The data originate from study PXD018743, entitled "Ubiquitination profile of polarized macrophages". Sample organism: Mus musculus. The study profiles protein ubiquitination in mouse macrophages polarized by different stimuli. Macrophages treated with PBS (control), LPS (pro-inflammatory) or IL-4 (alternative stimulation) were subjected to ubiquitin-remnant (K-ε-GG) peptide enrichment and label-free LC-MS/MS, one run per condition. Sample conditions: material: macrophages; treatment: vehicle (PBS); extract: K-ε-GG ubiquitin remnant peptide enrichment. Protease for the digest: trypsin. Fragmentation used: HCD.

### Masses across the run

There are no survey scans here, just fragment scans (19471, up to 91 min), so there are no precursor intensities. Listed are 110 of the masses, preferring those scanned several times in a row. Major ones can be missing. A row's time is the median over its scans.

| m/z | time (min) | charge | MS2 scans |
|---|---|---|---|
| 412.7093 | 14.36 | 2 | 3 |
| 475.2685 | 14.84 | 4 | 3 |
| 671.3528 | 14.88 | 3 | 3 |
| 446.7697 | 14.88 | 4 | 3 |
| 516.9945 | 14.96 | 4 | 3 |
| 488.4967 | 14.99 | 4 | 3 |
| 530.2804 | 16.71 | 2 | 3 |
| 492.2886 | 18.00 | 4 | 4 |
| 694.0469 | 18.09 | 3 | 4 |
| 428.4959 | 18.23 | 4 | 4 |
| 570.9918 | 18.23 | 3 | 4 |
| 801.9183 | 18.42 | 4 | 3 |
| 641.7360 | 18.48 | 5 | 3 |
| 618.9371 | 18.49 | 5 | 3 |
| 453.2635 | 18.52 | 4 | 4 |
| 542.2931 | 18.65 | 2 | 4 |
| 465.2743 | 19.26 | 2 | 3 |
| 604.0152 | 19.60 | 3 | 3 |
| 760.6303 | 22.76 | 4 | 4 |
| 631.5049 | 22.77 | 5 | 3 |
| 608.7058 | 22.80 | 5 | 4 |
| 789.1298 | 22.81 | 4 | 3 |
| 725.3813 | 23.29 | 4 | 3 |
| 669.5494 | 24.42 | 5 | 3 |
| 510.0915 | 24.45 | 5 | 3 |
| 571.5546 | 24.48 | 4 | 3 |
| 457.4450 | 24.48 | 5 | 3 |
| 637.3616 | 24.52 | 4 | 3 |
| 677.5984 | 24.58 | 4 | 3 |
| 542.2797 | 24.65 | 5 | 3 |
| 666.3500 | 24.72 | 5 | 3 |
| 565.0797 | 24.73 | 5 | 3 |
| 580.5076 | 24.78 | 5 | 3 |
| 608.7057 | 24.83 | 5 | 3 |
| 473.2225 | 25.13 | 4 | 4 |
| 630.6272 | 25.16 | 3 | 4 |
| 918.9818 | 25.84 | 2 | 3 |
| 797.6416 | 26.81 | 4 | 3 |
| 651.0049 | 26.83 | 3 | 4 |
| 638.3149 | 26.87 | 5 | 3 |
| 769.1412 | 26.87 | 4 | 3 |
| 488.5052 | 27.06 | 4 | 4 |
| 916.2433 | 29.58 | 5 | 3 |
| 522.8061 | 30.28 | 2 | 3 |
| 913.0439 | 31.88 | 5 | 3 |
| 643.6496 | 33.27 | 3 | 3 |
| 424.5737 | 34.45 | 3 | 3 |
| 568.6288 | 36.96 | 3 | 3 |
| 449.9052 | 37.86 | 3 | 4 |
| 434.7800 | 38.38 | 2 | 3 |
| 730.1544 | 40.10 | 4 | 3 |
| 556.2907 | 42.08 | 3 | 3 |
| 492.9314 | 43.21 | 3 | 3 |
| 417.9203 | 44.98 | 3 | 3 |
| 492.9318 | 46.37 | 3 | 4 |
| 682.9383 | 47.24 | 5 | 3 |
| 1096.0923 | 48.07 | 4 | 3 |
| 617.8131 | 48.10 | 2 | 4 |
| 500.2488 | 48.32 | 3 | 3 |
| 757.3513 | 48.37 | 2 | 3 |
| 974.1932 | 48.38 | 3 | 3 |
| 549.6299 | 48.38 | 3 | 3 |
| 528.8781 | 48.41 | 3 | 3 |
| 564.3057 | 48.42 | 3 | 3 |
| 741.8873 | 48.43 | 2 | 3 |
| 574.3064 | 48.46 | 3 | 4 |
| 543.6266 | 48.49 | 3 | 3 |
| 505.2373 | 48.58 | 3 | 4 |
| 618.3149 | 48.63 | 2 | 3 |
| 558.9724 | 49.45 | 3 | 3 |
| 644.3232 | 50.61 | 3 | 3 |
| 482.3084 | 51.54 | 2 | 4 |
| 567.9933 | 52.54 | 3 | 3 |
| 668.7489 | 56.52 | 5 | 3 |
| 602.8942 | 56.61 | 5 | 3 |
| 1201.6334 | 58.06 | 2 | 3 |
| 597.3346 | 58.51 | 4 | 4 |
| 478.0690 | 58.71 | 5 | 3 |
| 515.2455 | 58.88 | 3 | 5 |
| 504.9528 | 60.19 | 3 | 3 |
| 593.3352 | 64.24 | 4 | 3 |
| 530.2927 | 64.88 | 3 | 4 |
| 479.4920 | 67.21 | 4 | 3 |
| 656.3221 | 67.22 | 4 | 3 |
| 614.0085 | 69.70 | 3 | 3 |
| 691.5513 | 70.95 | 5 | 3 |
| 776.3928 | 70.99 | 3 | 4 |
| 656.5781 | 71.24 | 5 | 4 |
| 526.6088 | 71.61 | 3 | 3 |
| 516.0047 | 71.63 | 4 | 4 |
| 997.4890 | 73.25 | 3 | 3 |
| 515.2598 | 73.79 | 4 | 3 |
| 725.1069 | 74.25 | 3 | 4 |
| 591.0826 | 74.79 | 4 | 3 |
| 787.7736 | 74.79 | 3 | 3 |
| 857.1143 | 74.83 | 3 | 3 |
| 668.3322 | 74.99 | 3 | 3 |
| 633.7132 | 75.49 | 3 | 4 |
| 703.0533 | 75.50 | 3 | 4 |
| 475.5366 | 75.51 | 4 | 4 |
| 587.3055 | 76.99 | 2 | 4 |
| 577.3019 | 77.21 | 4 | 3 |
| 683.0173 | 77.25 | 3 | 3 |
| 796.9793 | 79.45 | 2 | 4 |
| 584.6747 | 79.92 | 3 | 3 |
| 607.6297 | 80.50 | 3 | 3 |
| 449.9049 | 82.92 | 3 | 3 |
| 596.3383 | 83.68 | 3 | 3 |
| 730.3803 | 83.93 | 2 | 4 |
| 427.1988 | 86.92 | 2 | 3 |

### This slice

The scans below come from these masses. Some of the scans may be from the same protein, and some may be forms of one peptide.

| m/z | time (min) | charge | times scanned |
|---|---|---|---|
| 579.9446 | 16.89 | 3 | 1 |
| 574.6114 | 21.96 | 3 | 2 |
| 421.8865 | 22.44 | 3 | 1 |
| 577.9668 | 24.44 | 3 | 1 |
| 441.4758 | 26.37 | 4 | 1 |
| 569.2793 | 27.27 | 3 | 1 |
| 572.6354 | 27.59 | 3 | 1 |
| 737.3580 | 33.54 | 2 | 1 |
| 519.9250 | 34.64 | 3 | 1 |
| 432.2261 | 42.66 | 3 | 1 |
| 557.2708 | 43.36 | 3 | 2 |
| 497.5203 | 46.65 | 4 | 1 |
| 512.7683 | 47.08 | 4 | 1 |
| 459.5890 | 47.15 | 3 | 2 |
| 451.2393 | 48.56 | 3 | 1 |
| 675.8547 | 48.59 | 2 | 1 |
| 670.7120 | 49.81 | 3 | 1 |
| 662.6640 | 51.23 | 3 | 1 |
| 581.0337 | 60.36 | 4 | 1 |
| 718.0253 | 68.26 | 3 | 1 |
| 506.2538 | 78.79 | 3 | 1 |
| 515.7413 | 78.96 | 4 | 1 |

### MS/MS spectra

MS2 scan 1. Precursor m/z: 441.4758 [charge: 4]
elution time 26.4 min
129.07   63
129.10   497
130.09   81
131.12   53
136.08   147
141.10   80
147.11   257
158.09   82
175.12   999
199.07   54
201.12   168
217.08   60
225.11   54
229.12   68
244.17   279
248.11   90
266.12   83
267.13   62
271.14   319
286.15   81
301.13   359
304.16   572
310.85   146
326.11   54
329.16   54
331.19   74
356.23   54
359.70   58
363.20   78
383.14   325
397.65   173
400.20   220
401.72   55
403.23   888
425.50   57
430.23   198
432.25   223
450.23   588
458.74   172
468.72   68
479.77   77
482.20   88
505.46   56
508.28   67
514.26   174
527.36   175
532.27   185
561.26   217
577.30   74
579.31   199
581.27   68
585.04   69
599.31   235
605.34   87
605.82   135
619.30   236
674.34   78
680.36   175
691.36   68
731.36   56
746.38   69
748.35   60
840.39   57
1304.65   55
Ion assignments: {"175.12": "y(1) +R", "304.16": "y(2) +E", "403.23": "y(3) +V", "532.27": "y(4) +E", "619.30": "y(5) +S", "748.35": "y(6) +E", "129.07": "b(2) +GA", "266.12": "b(3) +H", "561.26": "b(6) +GTH", "674.34": "b(7) +L", "458.74": "b(8)++ +K(gg)", "508.28": "b(9)++ +V", "158.09": "y(1)-NH3", "286.15": "y(2)-H2O", "514.26": "y(4)-H2O", "248.11": "b(3)-H2O", "450.23": "b(8)-NH3++", "199.07": "ES-H2O internal", "201.12": "VE-CO internal", "217.08": "ES internal", "229.12": "VE internal", "356.23": "LK(gg) internal"}
Plausible peptides:
1. GAHGTHLK(gg)VESEVER | 99%
From: Tetratricopeptide repeat protein 7A (Ttc7a, Q8BGB2)

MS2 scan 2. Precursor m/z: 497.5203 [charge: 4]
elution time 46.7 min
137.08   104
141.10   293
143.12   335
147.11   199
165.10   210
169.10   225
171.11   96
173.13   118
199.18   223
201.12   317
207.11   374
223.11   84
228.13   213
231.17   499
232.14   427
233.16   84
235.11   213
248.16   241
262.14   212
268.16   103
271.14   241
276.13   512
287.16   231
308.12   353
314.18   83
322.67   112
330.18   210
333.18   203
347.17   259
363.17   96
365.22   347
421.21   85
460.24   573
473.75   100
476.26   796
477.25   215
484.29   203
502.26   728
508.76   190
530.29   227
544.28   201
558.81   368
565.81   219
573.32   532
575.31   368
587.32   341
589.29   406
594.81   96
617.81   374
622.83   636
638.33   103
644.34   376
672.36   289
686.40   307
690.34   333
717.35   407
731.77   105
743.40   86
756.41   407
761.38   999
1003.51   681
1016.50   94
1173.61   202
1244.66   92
Ion assignments: no ion series assigned
Plausible peptides: unidentified

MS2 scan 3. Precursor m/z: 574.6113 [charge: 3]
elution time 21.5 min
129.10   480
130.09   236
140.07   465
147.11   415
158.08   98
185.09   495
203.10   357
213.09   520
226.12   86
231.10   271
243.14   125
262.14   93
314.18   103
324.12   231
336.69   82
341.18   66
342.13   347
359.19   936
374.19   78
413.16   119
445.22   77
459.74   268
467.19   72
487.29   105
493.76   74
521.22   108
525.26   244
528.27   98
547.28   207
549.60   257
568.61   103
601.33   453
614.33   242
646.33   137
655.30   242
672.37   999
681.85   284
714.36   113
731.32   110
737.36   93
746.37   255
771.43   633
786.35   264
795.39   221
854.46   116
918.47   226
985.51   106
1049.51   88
Ion assignments: {"147.11": "y(1) +K", "262.14": "y(2) +D", "359.19": "y(3) +P", "487.29": "y(4) +K", "601.33": "y(5) +N", "672.37": "y(6) +A", "336.69": "y(6)++", "771.43": "y(7) +V", "918.47": "y(8) +M(ox)", "459.74": "y(8)++", "1049.51": "y(9) +M", "525.26": "y(9)++", "646.33": "y(10)++ +K(gg)", "681.85": "y(11)++ +A", "746.37": "y(12)++ +E", "231.10": "b(2) +ET", "129.10": "y(1)-H2O", "130.09": "y(1)-NH3", "341.18": "y(3)-H2O", "985.51": "y(9)-CH4SO", "614.33": "y(10)-CH4SO++", "737.36": "y(12)-H2O++", "213.09": "b(2)-H2O", "342.13": "b(3)-H2O", "413.16": "b(4)-H2O", "655.30": "b(5)-H2O", "786.35": "b(6)-H2O", "467.19": "b(7)-H2O++", "203.10": "a(2)", "568.61": "precursor-H2O+++", "243.14": "NK internal", "314.18": "AK(gg) internal", "374.19": "K(gg)M internal", "445.22": "AK(gg)M internal", "521.22": "K(gg)MM(ox) internal"}
Plausible peptides:
1. ETEAK(gg)MM(ox)VANKPDK | 99%
From: Sorting nexin-2 (Snx2, Q9CWK8)

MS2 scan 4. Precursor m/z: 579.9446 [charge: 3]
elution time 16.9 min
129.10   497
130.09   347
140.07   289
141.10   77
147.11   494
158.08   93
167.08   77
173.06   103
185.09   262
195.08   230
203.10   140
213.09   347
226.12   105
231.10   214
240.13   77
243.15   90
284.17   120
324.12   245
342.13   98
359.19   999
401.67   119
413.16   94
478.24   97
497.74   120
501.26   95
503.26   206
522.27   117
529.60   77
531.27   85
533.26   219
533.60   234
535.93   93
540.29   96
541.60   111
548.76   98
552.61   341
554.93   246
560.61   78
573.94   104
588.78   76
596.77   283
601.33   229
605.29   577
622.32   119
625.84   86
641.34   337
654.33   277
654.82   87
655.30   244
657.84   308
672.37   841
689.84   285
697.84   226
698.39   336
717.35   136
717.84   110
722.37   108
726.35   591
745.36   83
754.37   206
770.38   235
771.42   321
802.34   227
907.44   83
Against scan 3, the neutral mass is about 16.00 Da heavier. Recurring here: that scan's b(2), y(1), y(3), y(5) and y(6). Moved by the same mass, divided by the ion's charge: scan 3's y(9)++ to 533.26, y(10)++ to 654.33, y(11)++ to 689.84, y(12)++ to 754.37.
Ion assignments: {"147.11": "y(1) +K", "359.19": "y(3) +PD", "601.33": "y(5) +NK", "672.37": "y(6) +A", "533.26": "y(9)++ +M(ox)M(ox)V", "654.33": "y(10)++ +K(gg)", "689.84": "y(11)++ +A", "754.37": "y(12)++ +E", "231.10": "b(2) +ET", "129.10": "y(1)-H2O", "130.09": "y(1)-NH3", "501.26": "y(9)-CH4SO++", "622.32": "y(10)-CH4SO++", "657.84": "y(11)-CH4SO++", "722.37": "y(12)-CH4SO++", "745.36": "y(12)-H2O++", "213.09": "b(2)-H2O", "342.13": "b(3)-H2O", "655.30": "b(5)-H2O", "802.34": "b(6)-H2O", "401.67": "b(6)-H2O++", "203.10": "a(2)", "573.94": "precursor-H2O+++", "243.15": "NK internal"}
Plausible peptides:
1. ETEAK(gg)M(ox)M(ox)VANKPDK | 99%
From: Sorting nexin-2 (Snx2, Q9CWK8)

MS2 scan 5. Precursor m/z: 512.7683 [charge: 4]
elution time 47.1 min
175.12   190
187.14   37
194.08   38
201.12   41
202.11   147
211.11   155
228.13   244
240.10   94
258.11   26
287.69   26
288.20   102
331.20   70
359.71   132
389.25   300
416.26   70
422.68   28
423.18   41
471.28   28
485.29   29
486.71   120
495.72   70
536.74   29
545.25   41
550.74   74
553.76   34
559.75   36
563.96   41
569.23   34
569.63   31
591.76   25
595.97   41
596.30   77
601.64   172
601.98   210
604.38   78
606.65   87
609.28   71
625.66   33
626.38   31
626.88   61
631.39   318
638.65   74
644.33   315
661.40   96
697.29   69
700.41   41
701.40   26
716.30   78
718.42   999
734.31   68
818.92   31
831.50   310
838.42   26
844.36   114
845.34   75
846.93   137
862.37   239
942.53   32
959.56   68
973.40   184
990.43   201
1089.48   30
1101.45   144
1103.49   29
Ion assignments: {"175.12": "y(1) +R", "288.20": "y(2) +I", "389.25": "y(3) +T", "631.39": "y(4) +K(gg)", "718.42": "y(5) +S", "359.71": "y(5)++", "831.50": "y(6) +I", "416.26": "y(6)++", "959.56": "y(7) +Q", "846.93": "y(13)++", "228.13": "b(2) +VQ", "1089.48": "b(9)", "545.25": "b(9)++", "609.28": "b(10)++ +Q", "700.41": "y(5)-H2O", "942.53": "y(7)-NH3", "471.28": "y(7)-H2O++", "838.42": "y(13)-NH3++", "211.11": "b(2)-NH3", "536.74": "b(9)-NH3++", "201.12": "IS internal", "240.10": "EQ-H2O internal", "258.11": "EQ internal"}
Plausible peptides:
1. VQQGERDFEQISK(gg)TIR | 99%
From: Sorting nexin-2 (Snx2, Q9CWK8)

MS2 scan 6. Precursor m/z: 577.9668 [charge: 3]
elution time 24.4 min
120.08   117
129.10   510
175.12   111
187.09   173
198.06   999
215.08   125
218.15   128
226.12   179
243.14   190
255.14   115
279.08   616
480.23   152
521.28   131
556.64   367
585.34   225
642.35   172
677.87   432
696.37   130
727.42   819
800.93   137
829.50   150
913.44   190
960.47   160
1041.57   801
Ion assignments: {"218.15": "y(2) +AK", "829.50": "y(6)", "1041.57": "y(8) +PD", "521.28": "y(8)++", "585.34": "y(9)++ +K", "642.35": "y(10)++ +N", "677.87": "y(11)++ +A", "727.42": "y(12)++ +V", "800.93": "y(13)++ +M(ox)", "279.08": "b(2) +MM(ox)", "129.10": "y(1)-H2O", "215.08": "b(2)-CH4SO", "556.64": "precursor-CH4SO+++", "243.14": "NK internal", "696.37": "PDK(gg)IQ internal"}
Plausible peptides:
1. MM(ox)VANKPDK(gg)IQQAK | 85%
2. M(ox)MVANKPDK(gg)IQQAK | 10%
Same sequence; the site is what is uncertain.
From: Sorting nexin-2 (Snx2, Q9CWK8)

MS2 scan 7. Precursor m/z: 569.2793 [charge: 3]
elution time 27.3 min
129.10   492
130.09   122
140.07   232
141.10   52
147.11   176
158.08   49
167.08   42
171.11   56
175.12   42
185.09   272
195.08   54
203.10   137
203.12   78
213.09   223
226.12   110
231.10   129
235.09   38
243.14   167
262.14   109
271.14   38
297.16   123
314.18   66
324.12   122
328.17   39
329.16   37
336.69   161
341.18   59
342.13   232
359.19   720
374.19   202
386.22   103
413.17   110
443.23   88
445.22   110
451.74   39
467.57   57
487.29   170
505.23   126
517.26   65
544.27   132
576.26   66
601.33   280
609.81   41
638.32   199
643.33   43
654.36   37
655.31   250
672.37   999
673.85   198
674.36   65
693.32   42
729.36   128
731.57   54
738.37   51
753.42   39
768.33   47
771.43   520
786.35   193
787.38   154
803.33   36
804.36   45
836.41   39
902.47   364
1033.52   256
Against scan 3, this peptide measures about 16.00 Da lighter. The peaks in common include that scan's y(1), y(2), y(3), y(4), y(5), y(6), y(6)++ and y(7). Moved by the same mass, divided by the ion's charge: scan 3's y(8) to 902.47, y(8)++ to 451.74, y(9) to 1033.52, y(9)++ to 517.26, y(10)++ to 638.32.
Ion assignments: {"147.11": "y(1) +K", "262.14": "y(2) +D", "359.19": "y(3) +P", "487.29": "y(4) +K", "601.33": "y(5) +N", "672.37": "y(6) +A", "336.69": "y(6)++", "771.43": "y(7) +V", "386.22": "y(7)++", "902.47": "y(8) +M", "451.74": "y(8)++", "1033.52": "y(9) +M", "517.26": "y(9)++", "638.32": "y(10)++ +K(gg)", "673.85": "y(11)++ +A", "738.37": "y(12)++ +E", "231.10": "b(2) +ET", "129.10": "y(1)-H2O", "130.09": "y(1)-NH3", "341.18": "y(3)-H2O", "654.36": "y(6)-H2O", "328.17": "y(6)-NH3++", "753.42": "y(7)-H2O", "443.23": "y(8)-NH3++", "729.36": "y(12)-H2O++", "213.09": "b(2)-H2O", "342.13": "b(3)-H2O", "413.17": "b(4)-H2O", "655.31": "b(5)-H2O", "786.35": "b(6)-H2O", "203.10": "a(2)", "171.11": "VA internal", "243.14": "NK internal", "314.18": "AK(gg) internal", "374.19": "K(gg)M internal", "445.22": "AK(gg)M internal", "505.23": "K(gg)MM internal", "544.27": "TEAK(gg) internal", "576.26": "AK(gg)MM internal"}
Plausible peptides:
1. ETEAK(gg)MMVANKPDK | 99%
From: Sorting nexin-2 (Snx2, Q9CWK8)

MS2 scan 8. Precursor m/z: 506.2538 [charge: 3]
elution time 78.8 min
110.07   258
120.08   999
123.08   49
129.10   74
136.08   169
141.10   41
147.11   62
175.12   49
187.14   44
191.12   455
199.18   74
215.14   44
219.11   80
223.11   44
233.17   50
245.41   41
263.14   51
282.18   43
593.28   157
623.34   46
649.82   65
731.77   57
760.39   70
Ion assignments: {"147.11": "y(1) +K", "623.34": "y(5)", "760.39": "y(6) +H", "593.28": "y(9)++ +DFY", "649.82": "y(10)++ +L", "219.11": "b(2) +AF", "129.10": "y(1)-H2O", "191.12": "a(2)", "110.07": "H immonium", "120.08": "F immonium", "136.08": "Y immonium"}
Plausible peptides:
1. AFLDFYHSFLEK | 85%
2. anything else | 15%
From: Rho guanine nucleotide exchange factor 1 (Arhgef1, Q61210)

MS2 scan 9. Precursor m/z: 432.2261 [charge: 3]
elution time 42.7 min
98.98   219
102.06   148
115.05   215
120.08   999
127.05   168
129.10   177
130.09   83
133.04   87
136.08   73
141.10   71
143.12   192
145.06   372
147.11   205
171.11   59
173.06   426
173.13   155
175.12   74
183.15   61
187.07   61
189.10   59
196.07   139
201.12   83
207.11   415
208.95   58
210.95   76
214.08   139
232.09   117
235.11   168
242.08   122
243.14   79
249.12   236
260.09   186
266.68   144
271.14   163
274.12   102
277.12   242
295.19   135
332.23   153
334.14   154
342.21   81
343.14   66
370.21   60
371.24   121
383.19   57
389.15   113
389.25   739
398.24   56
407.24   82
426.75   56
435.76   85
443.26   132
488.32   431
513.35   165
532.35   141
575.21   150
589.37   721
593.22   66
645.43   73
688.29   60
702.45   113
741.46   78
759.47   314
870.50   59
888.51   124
Ion assignments: {"147.11": "y(1) +K", "389.25": "y(2) +K(gg)", "488.32": "y(3) +V", "589.37": "y(4) +T", "295.19": "y(4)++", "702.45": "y(5) +L", "759.47": "y(6) +G", "888.51": "y(7) +E", "173.06": "b(2) +DG", "260.09": "b(3) +S", "593.22": "b(6) +FEG", "129.10": "y(1)-H2O", "130.09": "y(1)-NH3", "371.24": "y(2)-H2O", "741.46": "y(6)-H2O", "870.50": "y(7)-H2O", "435.76": "y(7)-H2O++", "242.08": "b(3)-H2O", "389.15": "b(4)-H2O", "575.21": "b(6)-H2O", "688.29": "b(7)-H2O", "145.06": "a(2)", "232.09": "a(3)", "143.12": "GL-CO internal", "171.11": "GL internal", "173.13": "TV-CO internal", "187.07": "EG internal", "201.12": "TV internal", "207.11": "SF-CO internal", "235.11": "SF internal", "249.12": "FE-CO internal", "277.12": "FE internal", "334.14": "FEG internal", "342.21": "VK(gg) internal", "443.26": "TVK(gg) internal", "102.06": "E immonium", "120.08": "F immonium"}
Plausible peptides:
1. DGSFEGLTVK(gg)K | 99%
From: Tetratricopeptide repeat protein 7A (Ttc7a, Q8BGB2)

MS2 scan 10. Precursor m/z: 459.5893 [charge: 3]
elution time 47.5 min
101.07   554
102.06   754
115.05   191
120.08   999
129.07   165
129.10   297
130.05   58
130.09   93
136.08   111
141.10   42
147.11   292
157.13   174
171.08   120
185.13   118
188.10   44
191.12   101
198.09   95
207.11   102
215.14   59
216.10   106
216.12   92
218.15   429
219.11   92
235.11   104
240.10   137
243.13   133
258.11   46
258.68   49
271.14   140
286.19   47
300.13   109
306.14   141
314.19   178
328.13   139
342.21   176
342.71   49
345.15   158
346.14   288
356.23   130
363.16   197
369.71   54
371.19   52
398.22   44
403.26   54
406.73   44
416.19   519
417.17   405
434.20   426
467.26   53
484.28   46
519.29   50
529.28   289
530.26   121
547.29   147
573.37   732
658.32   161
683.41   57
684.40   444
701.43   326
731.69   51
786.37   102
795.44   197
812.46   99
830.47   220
Ion assignments: {"147.11": "y(1) +K", "218.15": "y(2) +A", "573.37": "y(4) +LK(gg)", "701.43": "y(5) +Q", "830.47": "y(6) +E", "216.10": "b(2) +QS", "363.16": "b(3) +F", "434.20": "b(4) +A", "547.29": "b(5) +L", "129.10": "y(1)-H2O", "130.09": "y(1)-NH3", "684.40": "y(5)-NH3", "812.46": "y(6)-H2O", "406.73": "y(6)-H2O++", "198.09": "b(2)-H2O", "345.15": "b(3)-H2O", "346.14": "b(3)-NH3", "416.19": "b(4)-H2O", "417.17": "b(4)-NH3", "529.28": "b(5)-H2O", "530.26": "b(5)-NH3", "658.32": "b(6)-H2O", "786.37": "b(7)-H2O", "101.07": "a(1)", "188.10": "a(2)", "519.29": "a(5)", "157.13": "AL-CO internal", "185.13": "AL internal", "191.12": "FA-CO internal", "207.11": "SF-CO internal", "215.14": "LE-CO internal", "219.11": "FA internal", "235.11": "SF internal", "240.10": "EQ-H2O internal", "243.13": "LE internal", "258.11": "EQ internal", "306.14": "SFA internal", "356.23": "LK(gg) internal", "371.19": "LEQ internal", "484.28": "QLK(gg) internal", "102.06": "E immonium", "120.08": "F immonium"}
Plausible peptides:
1. QSFALEQLK(gg)AK | 99%
From: Rho guanine nucleotide exchange factor 1 (Arhgef1, Q61210)

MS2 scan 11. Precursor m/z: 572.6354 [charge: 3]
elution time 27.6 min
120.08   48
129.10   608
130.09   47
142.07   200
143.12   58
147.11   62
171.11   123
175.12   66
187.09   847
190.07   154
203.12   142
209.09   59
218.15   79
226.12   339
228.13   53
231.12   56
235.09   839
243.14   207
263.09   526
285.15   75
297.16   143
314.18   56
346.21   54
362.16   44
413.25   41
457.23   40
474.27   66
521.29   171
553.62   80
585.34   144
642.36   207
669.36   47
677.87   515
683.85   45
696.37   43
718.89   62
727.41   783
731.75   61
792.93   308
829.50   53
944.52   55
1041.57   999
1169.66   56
Against scan 6, this peptide measures about 15.99 Da lighter. Shared peaks include that scan's y(2), y(6), y(8), y(8)++, y(9)++, y(10)++, y(11)++ and y(12)++. Shifted by that mass, divided by the ion's charge: that scan's b(2) to 263.09, y(13)++ to 792.93.
Ion assignments: {"147.11": "y(1) +K", "218.15": "y(2) +A", "346.21": "y(3) +Q", "474.27": "y(4) +Q", "829.50": "y(6) +K(gg)I", "944.52": "y(7) +D", "1041.57": "y(8) +P", "521.29": "y(8)++", "1169.66": "y(9) +K", "585.34": "y(9)++", "642.36": "y(10)++ +N", "677.87": "y(11)++ +A", "727.41": "y(12)++ +V", "792.93": "y(13)++ +M", "263.09": "b(2) +MM", "362.16": "b(3) +V", "129.10": "y(1)-H2O", "130.09": "y(1)-NH3", "457.23": "y(4)-NH3", "669.36": "y(11)-NH3++", "718.89": "y(12)-NH3++", "235.09": "a(2)", "143.12": "VA-CO internal", "171.11": "VA internal", "203.12": "MV-CO internal", "231.12": "MV internal", "243.14": "NK internal", "285.15": "VAN internal", "314.18": "ANK internal", "413.25": "VANK internal"}
Plausible peptides:
1. MMVANKPDK(gg)IQQAK | 99%
From: Sorting nexin-2 (Snx2, Q9CWK8)

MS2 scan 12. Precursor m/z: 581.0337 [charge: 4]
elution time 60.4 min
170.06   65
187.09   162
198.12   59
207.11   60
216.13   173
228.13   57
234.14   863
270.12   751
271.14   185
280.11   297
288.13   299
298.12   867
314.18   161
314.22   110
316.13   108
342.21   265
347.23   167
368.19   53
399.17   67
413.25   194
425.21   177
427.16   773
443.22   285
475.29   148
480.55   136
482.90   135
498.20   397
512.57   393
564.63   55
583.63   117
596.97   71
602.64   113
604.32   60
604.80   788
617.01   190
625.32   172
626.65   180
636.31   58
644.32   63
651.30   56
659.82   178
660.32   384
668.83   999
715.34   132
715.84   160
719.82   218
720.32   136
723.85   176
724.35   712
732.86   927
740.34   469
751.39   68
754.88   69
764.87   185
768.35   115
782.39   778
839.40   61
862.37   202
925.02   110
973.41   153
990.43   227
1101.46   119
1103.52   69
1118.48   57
Ion assignments: {"234.14": "y(2) +SK", "347.23": "y(3) +I", "475.29": "y(4) +Q", "604.32": "y(5) +E", "751.39": "y(6) +F", "604.80": "y(10)++", "668.83": "y(11)++ +Q", "732.86": "y(12)++ +Q", "782.39": "y(13)++ +V", "602.64": "y(14)+++ +K(gg)", "316.13": "b(2) +EW", "216.13": "y(2)-H2O", "659.82": "y(11)-H2O++", "660.32": "y(11)-NH3++", "723.85": "y(12)-H2O++", "724.35": "y(12)-NH3++", "298.12": "b(2)-H2O", "427.16": "b(3)-H2O", "498.20": "b(4)-H2O", "740.34": "b(5)-H2O", "839.40": "b(6)-H2O", "288.13": "a(2)", "228.13": "VQ internal", "314.18": "AK(gg) internal", "314.22": "K(gg)V-CO internal", "342.21": "K(gg)V internal", "413.25": "AK(gg)V internal", "425.21": "EAK(gg)-H2O internal", "443.22": "EAK(gg) internal"}
Plausible peptides:
1. EWEAK(gg)VQQGERDFEQISK | 99%
From: Sorting nexin-2 (Snx2, Q9CWK8)

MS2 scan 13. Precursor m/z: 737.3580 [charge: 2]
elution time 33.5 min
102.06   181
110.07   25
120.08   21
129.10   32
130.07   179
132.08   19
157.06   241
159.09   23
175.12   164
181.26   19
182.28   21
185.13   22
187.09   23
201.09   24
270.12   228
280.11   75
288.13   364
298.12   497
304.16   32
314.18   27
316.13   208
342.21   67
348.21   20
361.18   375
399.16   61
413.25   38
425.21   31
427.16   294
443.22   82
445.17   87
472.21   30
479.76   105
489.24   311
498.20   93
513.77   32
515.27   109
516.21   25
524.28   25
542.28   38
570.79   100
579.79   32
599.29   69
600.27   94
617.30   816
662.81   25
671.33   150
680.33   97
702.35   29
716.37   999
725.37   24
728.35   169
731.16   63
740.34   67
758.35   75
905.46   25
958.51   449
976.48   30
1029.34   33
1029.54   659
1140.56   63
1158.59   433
Ion assignments: {"175.12": "y(1) +R", "304.16": "y(2) +E", "361.18": "y(3) +G", "489.24": "y(4) +Q", "617.30": "y(5) +Q", "716.37": "y(6) +V", "958.51": "y(7) +K(gg)", "479.76": "y(7)++", "1029.54": "y(8) +A", "515.27": "y(8)++", "1158.59": "y(9) +E", "579.79": "y(9)++", "316.13": "b(2) +EW", "445.17": "b(3) +E", "516.21": "b(4) +A", "758.35": "b(5) +K(gg)", "472.21": "y(4)-NH3", "599.29": "y(5)-H2O", "600.27": "y(5)-NH3", "570.79": "y(9)-H2O++", "298.12": "b(2)-H2O", "427.16": "b(3)-H2O", "498.20": "b(4)-H2O", "740.34": "b(5)-H2O", "102.06": "a(1)", "288.13": "a(2)", "728.35": "precursor-H2O++", "201.09": "EA internal", "342.21": "K(gg)V internal", "413.25": "AK(gg)V internal", "425.21": "EAK(gg)-H2O internal", "443.22": "EAK(gg) internal", "159.09": "W immonium"}
Plausible peptides:
1. EWEAK(gg)VQQGER | 99%
From: Sorting nexin-2 (Snx2, Q9CWK8)

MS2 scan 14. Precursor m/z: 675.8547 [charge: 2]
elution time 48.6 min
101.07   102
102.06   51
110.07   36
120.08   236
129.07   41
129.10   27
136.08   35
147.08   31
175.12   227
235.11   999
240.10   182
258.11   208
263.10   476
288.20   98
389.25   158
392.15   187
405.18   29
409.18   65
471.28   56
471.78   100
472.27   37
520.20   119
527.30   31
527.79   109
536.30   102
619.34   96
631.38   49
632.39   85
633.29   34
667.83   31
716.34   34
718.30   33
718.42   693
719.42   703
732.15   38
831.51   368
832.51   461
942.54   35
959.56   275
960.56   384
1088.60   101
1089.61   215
Compared with scan 5, the neutral mass is about 697.35 Da lighter. Recurring here: scan 5's y(1), y(2), y(3), y(4), y(5), y(6) and y(7). Moved by the same mass: scan 5's b(9) to 392.15 (b(3) here).
Ion assignments: {"175.12": "y(1) +R", "288.20": "y(2) +I", "389.25": "y(3) +T", "631.38": "y(4) +K(gg)", "718.42": "y(5) +S", "831.51": "y(6) +I", "959.56": "y(7) +Q", "1088.60": "y(8) +E", "263.10": "b(2) +DF", "392.15": "b(3) +E", "520.20": "b(4) +Q", "633.29": "b(5) +I", "942.54": "y(7)-NH3", "471.28": "y(7)-H2O++", "235.11": "a(2)", "240.10": "EQ-H2O internal", "258.11": "EQ internal", "405.18": "FEQ internal", "101.07": "Q immonium", "102.06": "E immonium", "120.08": "F immonium"}
Plausible peptides:
1. DFEQISK(gg)TIR | 99%
From: Sorting nexin-2 (Snx2, Q9CWK8)

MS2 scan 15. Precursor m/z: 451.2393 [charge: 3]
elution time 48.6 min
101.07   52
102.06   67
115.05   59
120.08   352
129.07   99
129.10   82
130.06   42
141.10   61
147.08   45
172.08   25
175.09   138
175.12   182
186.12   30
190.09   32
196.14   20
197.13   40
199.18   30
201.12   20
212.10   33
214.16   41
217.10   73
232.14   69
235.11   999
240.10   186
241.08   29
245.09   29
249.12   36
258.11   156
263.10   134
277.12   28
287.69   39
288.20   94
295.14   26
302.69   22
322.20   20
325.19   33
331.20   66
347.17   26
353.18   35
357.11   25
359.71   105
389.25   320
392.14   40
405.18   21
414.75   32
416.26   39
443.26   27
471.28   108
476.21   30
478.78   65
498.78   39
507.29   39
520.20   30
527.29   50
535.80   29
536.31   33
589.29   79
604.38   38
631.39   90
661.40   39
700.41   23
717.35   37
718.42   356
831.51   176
Ion assignments: {"175.12": "y(1) +R", "288.20": "y(2) +I", "389.25": "y(3) +T", "631.39": "y(4) +K(gg)", "718.42": "y(5) +S", "359.71": "y(5)++", "831.51": "y(6) +I", "416.26": "y(6)++", "263.10": "b(2) +DF", "392.14": "b(3) +E", "520.20": "b(4) +Q", "186.12": "y(3)-H2O++", "700.41": "y(5)-H2O", "471.28": "y(7)-H2O++", "535.80": "y(8)-H2O++", "245.09": "b(2)-H2O", "235.11": "a(2)", "201.12": "IS internal", "240.10": "EQ-H2O internal", "249.12": "FE-CO internal", "258.11": "EQ internal", "277.12": "FE internal", "405.18": "FEQ internal", "443.26": "ISK(gg) internal", "101.07": "Q immonium", "102.06": "E immonium", "120.08": "F immonium", "536.31": "y(8)-H2O++ M+1"}
Plausible peptides:
1. DFEQISK(gg)TIR with an M+1 precursor | 99%
From: Sorting nexin-2 (Snx2, Q9CWK8)

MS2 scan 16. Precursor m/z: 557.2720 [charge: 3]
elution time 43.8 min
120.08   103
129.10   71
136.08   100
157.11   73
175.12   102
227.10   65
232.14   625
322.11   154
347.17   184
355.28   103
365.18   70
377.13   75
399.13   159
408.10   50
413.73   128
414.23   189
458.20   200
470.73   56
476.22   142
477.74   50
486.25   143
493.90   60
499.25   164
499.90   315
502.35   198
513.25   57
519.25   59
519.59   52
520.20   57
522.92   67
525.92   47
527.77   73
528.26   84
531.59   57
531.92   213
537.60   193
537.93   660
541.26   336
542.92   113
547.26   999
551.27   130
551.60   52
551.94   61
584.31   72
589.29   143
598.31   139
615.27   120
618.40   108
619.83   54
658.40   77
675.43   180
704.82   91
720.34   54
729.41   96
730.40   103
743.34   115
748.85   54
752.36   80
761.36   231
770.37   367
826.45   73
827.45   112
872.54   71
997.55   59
Ion assignments: no ion series assigned
Plausible peptides: unidentified

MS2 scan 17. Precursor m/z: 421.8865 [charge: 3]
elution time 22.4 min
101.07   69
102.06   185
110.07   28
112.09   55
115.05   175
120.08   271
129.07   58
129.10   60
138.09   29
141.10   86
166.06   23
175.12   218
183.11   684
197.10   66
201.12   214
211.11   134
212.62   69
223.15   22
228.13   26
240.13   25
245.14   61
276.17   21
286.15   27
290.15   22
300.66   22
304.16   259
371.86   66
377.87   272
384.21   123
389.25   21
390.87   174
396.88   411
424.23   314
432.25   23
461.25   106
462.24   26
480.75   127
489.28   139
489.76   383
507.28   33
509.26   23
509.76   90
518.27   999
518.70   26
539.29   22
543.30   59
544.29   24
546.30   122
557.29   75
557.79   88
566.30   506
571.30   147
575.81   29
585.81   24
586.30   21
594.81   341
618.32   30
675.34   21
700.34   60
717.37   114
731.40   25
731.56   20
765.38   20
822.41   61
Ion assignments: {"175.12": "y(1) +R", "304.16": "y(2) +E", "546.30": "y(3) +K(gg)", "675.34": "y(4) +E", "822.41": "y(5) +F", "489.76": "y(6)++ +R", "518.27": "y(7)++ +G", "286.15": "y(2)-H2O", "509.26": "y(7)-H2O++", "509.76": "y(7)-NH3++", "211.11": "b(2)-H2O", "424.23": "b(4)-H2O", "212.62": "b(4)-H2O++", "571.30": "b(5)-H2O", "700.34": "b(6)-H2O", "102.06": "a(1)", "201.12": "a(2)", "112.09": "R-NH3 immonium", "120.08": "F immonium"}
Plausible peptides:
1. EVGRFEK(gg)ER | 99%
From: Sorting nexin-2 (Snx2, Q9CWK8)

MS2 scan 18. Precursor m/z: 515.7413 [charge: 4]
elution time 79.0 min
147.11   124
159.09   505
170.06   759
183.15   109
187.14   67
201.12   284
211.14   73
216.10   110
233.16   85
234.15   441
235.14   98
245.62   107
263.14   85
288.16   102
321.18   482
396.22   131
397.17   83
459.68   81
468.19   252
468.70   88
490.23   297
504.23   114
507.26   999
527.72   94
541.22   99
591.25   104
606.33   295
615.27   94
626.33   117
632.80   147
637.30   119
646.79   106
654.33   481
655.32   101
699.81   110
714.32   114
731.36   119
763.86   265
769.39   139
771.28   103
Ion assignments: no ion series assigned
Plausible peptides: none found

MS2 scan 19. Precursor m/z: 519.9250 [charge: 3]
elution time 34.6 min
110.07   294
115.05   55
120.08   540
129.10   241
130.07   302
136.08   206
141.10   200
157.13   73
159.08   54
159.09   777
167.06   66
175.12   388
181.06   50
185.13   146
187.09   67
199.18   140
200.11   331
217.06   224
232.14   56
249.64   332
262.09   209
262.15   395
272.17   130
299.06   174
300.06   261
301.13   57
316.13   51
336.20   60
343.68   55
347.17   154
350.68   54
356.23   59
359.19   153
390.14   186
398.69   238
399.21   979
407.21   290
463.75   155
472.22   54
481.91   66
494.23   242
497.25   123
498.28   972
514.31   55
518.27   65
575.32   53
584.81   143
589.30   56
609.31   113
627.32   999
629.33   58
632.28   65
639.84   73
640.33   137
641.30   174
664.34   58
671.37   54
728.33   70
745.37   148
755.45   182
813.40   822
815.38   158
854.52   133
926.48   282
Ion assignments: {"175.12": "y(1) +R", "262.15": "y(2) +S", "399.21": "y(3) +H", "200.11": "y(3)++", "498.28": "y(4) +V", "249.64": "y(4)++", "627.32": "y(5) +E", "813.40": "y(6) +W", "926.48": "y(7) +L", "463.75": "y(7)++", "584.81": "y(8)++ +K(gg)", "262.09": "b(2) +M(ox)N", "390.14": "b(3) +Q", "632.28": "b(4) +K(gg)", "745.37": "b(5) +L", "609.31": "y(5)-H2O", "398.69": "y(6)-NH3++", "639.84": "y(9)-H2O++", "640.33": "y(9)-NH3++", "728.33": "b(5)-NH3", "316.13": "WE internal", "356.23": "K(gg)L internal", "110.07": "H immonium", "159.09": "W immonium"}
Plausible peptides:
1. M(ox)NQK(gg)LWEVHSR | 99%
From: F-box/WD repeat-containing protein 8 (Fbxw8, Q8BIA4)

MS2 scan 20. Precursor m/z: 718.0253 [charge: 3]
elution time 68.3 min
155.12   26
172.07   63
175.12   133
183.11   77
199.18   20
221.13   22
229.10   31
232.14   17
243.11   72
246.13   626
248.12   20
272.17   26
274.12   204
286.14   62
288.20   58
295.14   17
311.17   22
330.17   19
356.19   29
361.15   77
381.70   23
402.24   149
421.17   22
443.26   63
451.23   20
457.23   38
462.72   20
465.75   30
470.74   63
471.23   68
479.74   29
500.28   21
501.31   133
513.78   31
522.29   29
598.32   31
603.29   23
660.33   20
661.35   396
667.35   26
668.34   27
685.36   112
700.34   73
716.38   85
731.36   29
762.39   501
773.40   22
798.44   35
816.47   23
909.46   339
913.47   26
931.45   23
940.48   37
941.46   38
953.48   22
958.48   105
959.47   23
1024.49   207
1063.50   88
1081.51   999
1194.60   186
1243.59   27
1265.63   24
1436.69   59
Ion assignments: {"175.12": "y(1) +R", "288.20": "y(2) +I", "402.24": "y(3) +N", "501.31": "y(4) +V", "661.35": "y(5) +C(cam)", "762.39": "y(6) +T", "381.70": "y(6)++", "909.46": "y(7) +F", "1024.49": "y(8) +D", "1081.51": "y(9) +G", "1194.60": "y(10) +L", "1265.63": "y(11) +A", "1436.69": "y(13) +GN", "274.12": "b(2) +C(cam)L", "361.15": "b(3) +S", "603.29": "b(4) +K(gg)", "716.38": "b(5) +L", "773.40": "b(6) +G", "958.48": "b(8) +NA", "479.74": "b(8)++", "1243.59": "b(11) +LGD", "1063.50": "y(9)-H2O", "931.45": "y(16)-NH3++", "940.48": "b(8)-H2O", "941.46": "b(8)-NH3", "470.74": "b(8)-H2O++", "471.23": "b(8)-NH3++", "246.13": "a(2)", "172.07": "GN internal", "243.11": "GNA internal", "286.14": "LGD internal", "356.19": "LGNA internal", "421.17": "GDFT internal", "443.26": "LSK(gg) internal", "500.28": "SK(gg)LG internal"}
Plausible peptides:
1. C(cam)LSK(gg)LGNALGDFTC(cam)VNIR | 99%
From: F-box/WD repeat-containing protein 8 (Fbxw8, Q8BIA4)

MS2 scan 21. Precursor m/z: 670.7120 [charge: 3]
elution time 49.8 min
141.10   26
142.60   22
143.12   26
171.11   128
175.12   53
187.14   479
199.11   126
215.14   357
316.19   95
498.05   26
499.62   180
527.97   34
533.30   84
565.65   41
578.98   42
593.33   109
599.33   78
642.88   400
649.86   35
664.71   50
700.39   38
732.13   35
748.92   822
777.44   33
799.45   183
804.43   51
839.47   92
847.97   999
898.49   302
Ion assignments: {"175.12": "y(1) +R", "642.88": "y(10)++", "700.39": "y(11)++ +D", "748.92": "y(12)++ +P", "799.45": "y(13)++ +T", "847.97": "y(14)++ +P", "898.49": "y(15)++ +T", "215.14": "b(2) +TL", "316.19": "b(3) +T", "839.47": "y(14)-NH3++", "593.33": "b(6)-H2O", "187.14": "a(2)", "664.71": "precursor-H2O+++", "171.11": "TP-CO internal", "199.11": "TP internal"}
Plausible peptides:
1. TLTPTPDGK(gg)TMLRPVLR | 90%
From: Rho guanine nucleotide exchange factor 1 (Arhgef1, Q61210)

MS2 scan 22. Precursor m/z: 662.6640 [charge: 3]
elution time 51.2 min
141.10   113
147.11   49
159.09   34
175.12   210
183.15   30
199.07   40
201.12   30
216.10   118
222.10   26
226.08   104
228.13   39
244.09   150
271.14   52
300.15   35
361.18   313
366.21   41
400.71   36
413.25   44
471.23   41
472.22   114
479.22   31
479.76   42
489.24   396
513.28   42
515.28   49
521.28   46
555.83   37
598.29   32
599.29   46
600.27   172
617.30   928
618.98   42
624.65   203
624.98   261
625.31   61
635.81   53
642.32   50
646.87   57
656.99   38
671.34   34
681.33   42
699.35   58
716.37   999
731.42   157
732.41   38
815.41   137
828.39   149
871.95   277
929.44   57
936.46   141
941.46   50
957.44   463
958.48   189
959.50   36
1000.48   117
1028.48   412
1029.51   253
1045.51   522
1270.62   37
Compared with scan 13, this peptide measures about 512.27 Da heavier. Recurring here: scan 13's y(1), y(3), y(4), y(5), y(6), y(7)++ and y(8)++. Shifted by that mass: that scan's b(2) to 828.39 (b(6) here), b(3) to 957.44 (b(7) here), b(4) to 1028.48 (b(8) here), b(5) to 1270.62 (b(9) here).
Ion assignments: {"175.12": "y(1) +R", "361.18": "y(3) +GE", "489.24": "y(4) +Q", "617.30": "y(5) +Q", "716.37": "y(6) +V", "479.76": "y(7)++ +K(gg)", "515.28": "y(8)++ +A", "815.41": "y(12)++", "871.95": "y(13)++ +I", "936.46": "y(14)++ +E", "624.65": "y(14)+++", "244.09": "b(2) +NE", "513.28": "b(4) +IR", "642.32": "b(5) +E", "828.39": "b(6) +W", "957.44": "b(7) +E", "479.22": "b(7)++", "1028.48": "b(8) +A", "1270.62": "b(9) +K(gg)", "635.81": "b(9)++", "471.23": "y(4)-H2O", "472.22": "y(4)-NH3", "599.29": "y(5)-H2O", "600.27": "y(5)-NH3", "300.15": "y(5)-H2O++", "699.35": "y(6)-NH3", "226.08": "b(2)-H2O", "216.10": "a(2)", "1000.48": "a(8)", "656.99": "precursor-NH3+++", "228.13": "VQ internal", "413.25": "AK(gg)V internal", "159.09": "W immonium", "624.98": "y(14)+++ M+1"}
Plausible peptides:
1. NEIREWEAK(gg)VQQGER | 99%
From: Sorting nexin-2 (Snx2, Q9CWK8)

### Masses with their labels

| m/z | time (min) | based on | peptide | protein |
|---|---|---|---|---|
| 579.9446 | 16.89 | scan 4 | ETEAK(gg)M(ox)M(ox)VANKPDK | Snx2 |
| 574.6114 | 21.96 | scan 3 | ETEAK(gg)MM(ox)VANKPDK | Snx2 |
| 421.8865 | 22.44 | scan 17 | EVGRFEK(gg)ER | Snx2 |
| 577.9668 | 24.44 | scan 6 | MM(ox)VANKPDK(gg)IQQAK (site uncertain) | Snx2 |
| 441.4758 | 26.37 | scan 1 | GAHGTHLK(gg)VESEVER | Ttc7a |
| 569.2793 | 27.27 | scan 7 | ETEAK(gg)MMVANKPDK | Snx2 |
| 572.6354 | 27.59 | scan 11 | MMVANKPDK(gg)IQQAK | Snx2 |
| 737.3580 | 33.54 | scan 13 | EWEAK(gg)VQQGER | Snx2 |
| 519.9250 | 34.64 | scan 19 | M(ox)NQK(gg)LWEVHSR | Fbxw8 |
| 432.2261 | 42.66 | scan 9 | DGSFEGLTVK(gg)K | Ttc7a |
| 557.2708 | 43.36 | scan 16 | not assigned | - |
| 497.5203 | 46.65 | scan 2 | not assigned | - |
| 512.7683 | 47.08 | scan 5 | VQQGERDFEQISK(gg)TIR | Snx2 |
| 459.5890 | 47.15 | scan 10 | QSFALEQLK(gg)AK | Arhgef1 |
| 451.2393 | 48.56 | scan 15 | DFEQISK(gg)TIR with an M+1 precursor | Snx2 |
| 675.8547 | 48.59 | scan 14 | DFEQISK(gg)TIR | Snx2 |
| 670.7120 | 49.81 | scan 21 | TLTPTPDGK(gg)TMLRPVLR | Arhgef1 |
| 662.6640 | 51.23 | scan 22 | NEIREWEAK(gg)VQQGER | Snx2 |
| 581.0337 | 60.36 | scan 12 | EWEAK(gg)VQQGERDFEQISK | Snx2 |
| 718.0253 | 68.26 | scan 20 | C(cam)LSK(gg)LGNALGDFTC(cam)VNIR | Fbxw8 |
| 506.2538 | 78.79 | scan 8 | AFLDFYHSFLEK | Arhgef1 |
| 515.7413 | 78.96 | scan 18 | not assigned | - |

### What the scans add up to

- Scans 1 and 9: 2 peptides of Tetratricopeptide repeat protein 7A (Ttc7a, Q8BGB2). These scans cover residues 5-19 and 646-656 of its 858 residues.
- Scans 3, 4, 5, 6, 7, 11, 12, 13, 14, 15, 17 and 22: 8 peptides of Sorting nexin-2 (Snx2, Q9CWK8). These scans cover residues 429-472 and 474-482 of its 519 residues.
- Scans 8, 10 and 21: 3 peptides of Rho guanine nucleotide exchange factor 1 (Arhgef1, Q61210). These scans cover residues 93-104, 518-528 and 692-708 of its 920 residues.
- Scans 19 and 20: 2 peptides of F-box/WD repeat-containing protein 8 (Fbxw8, Q8BIA4). These scans cover residues 424-441 and 504-514 of its 598 residues.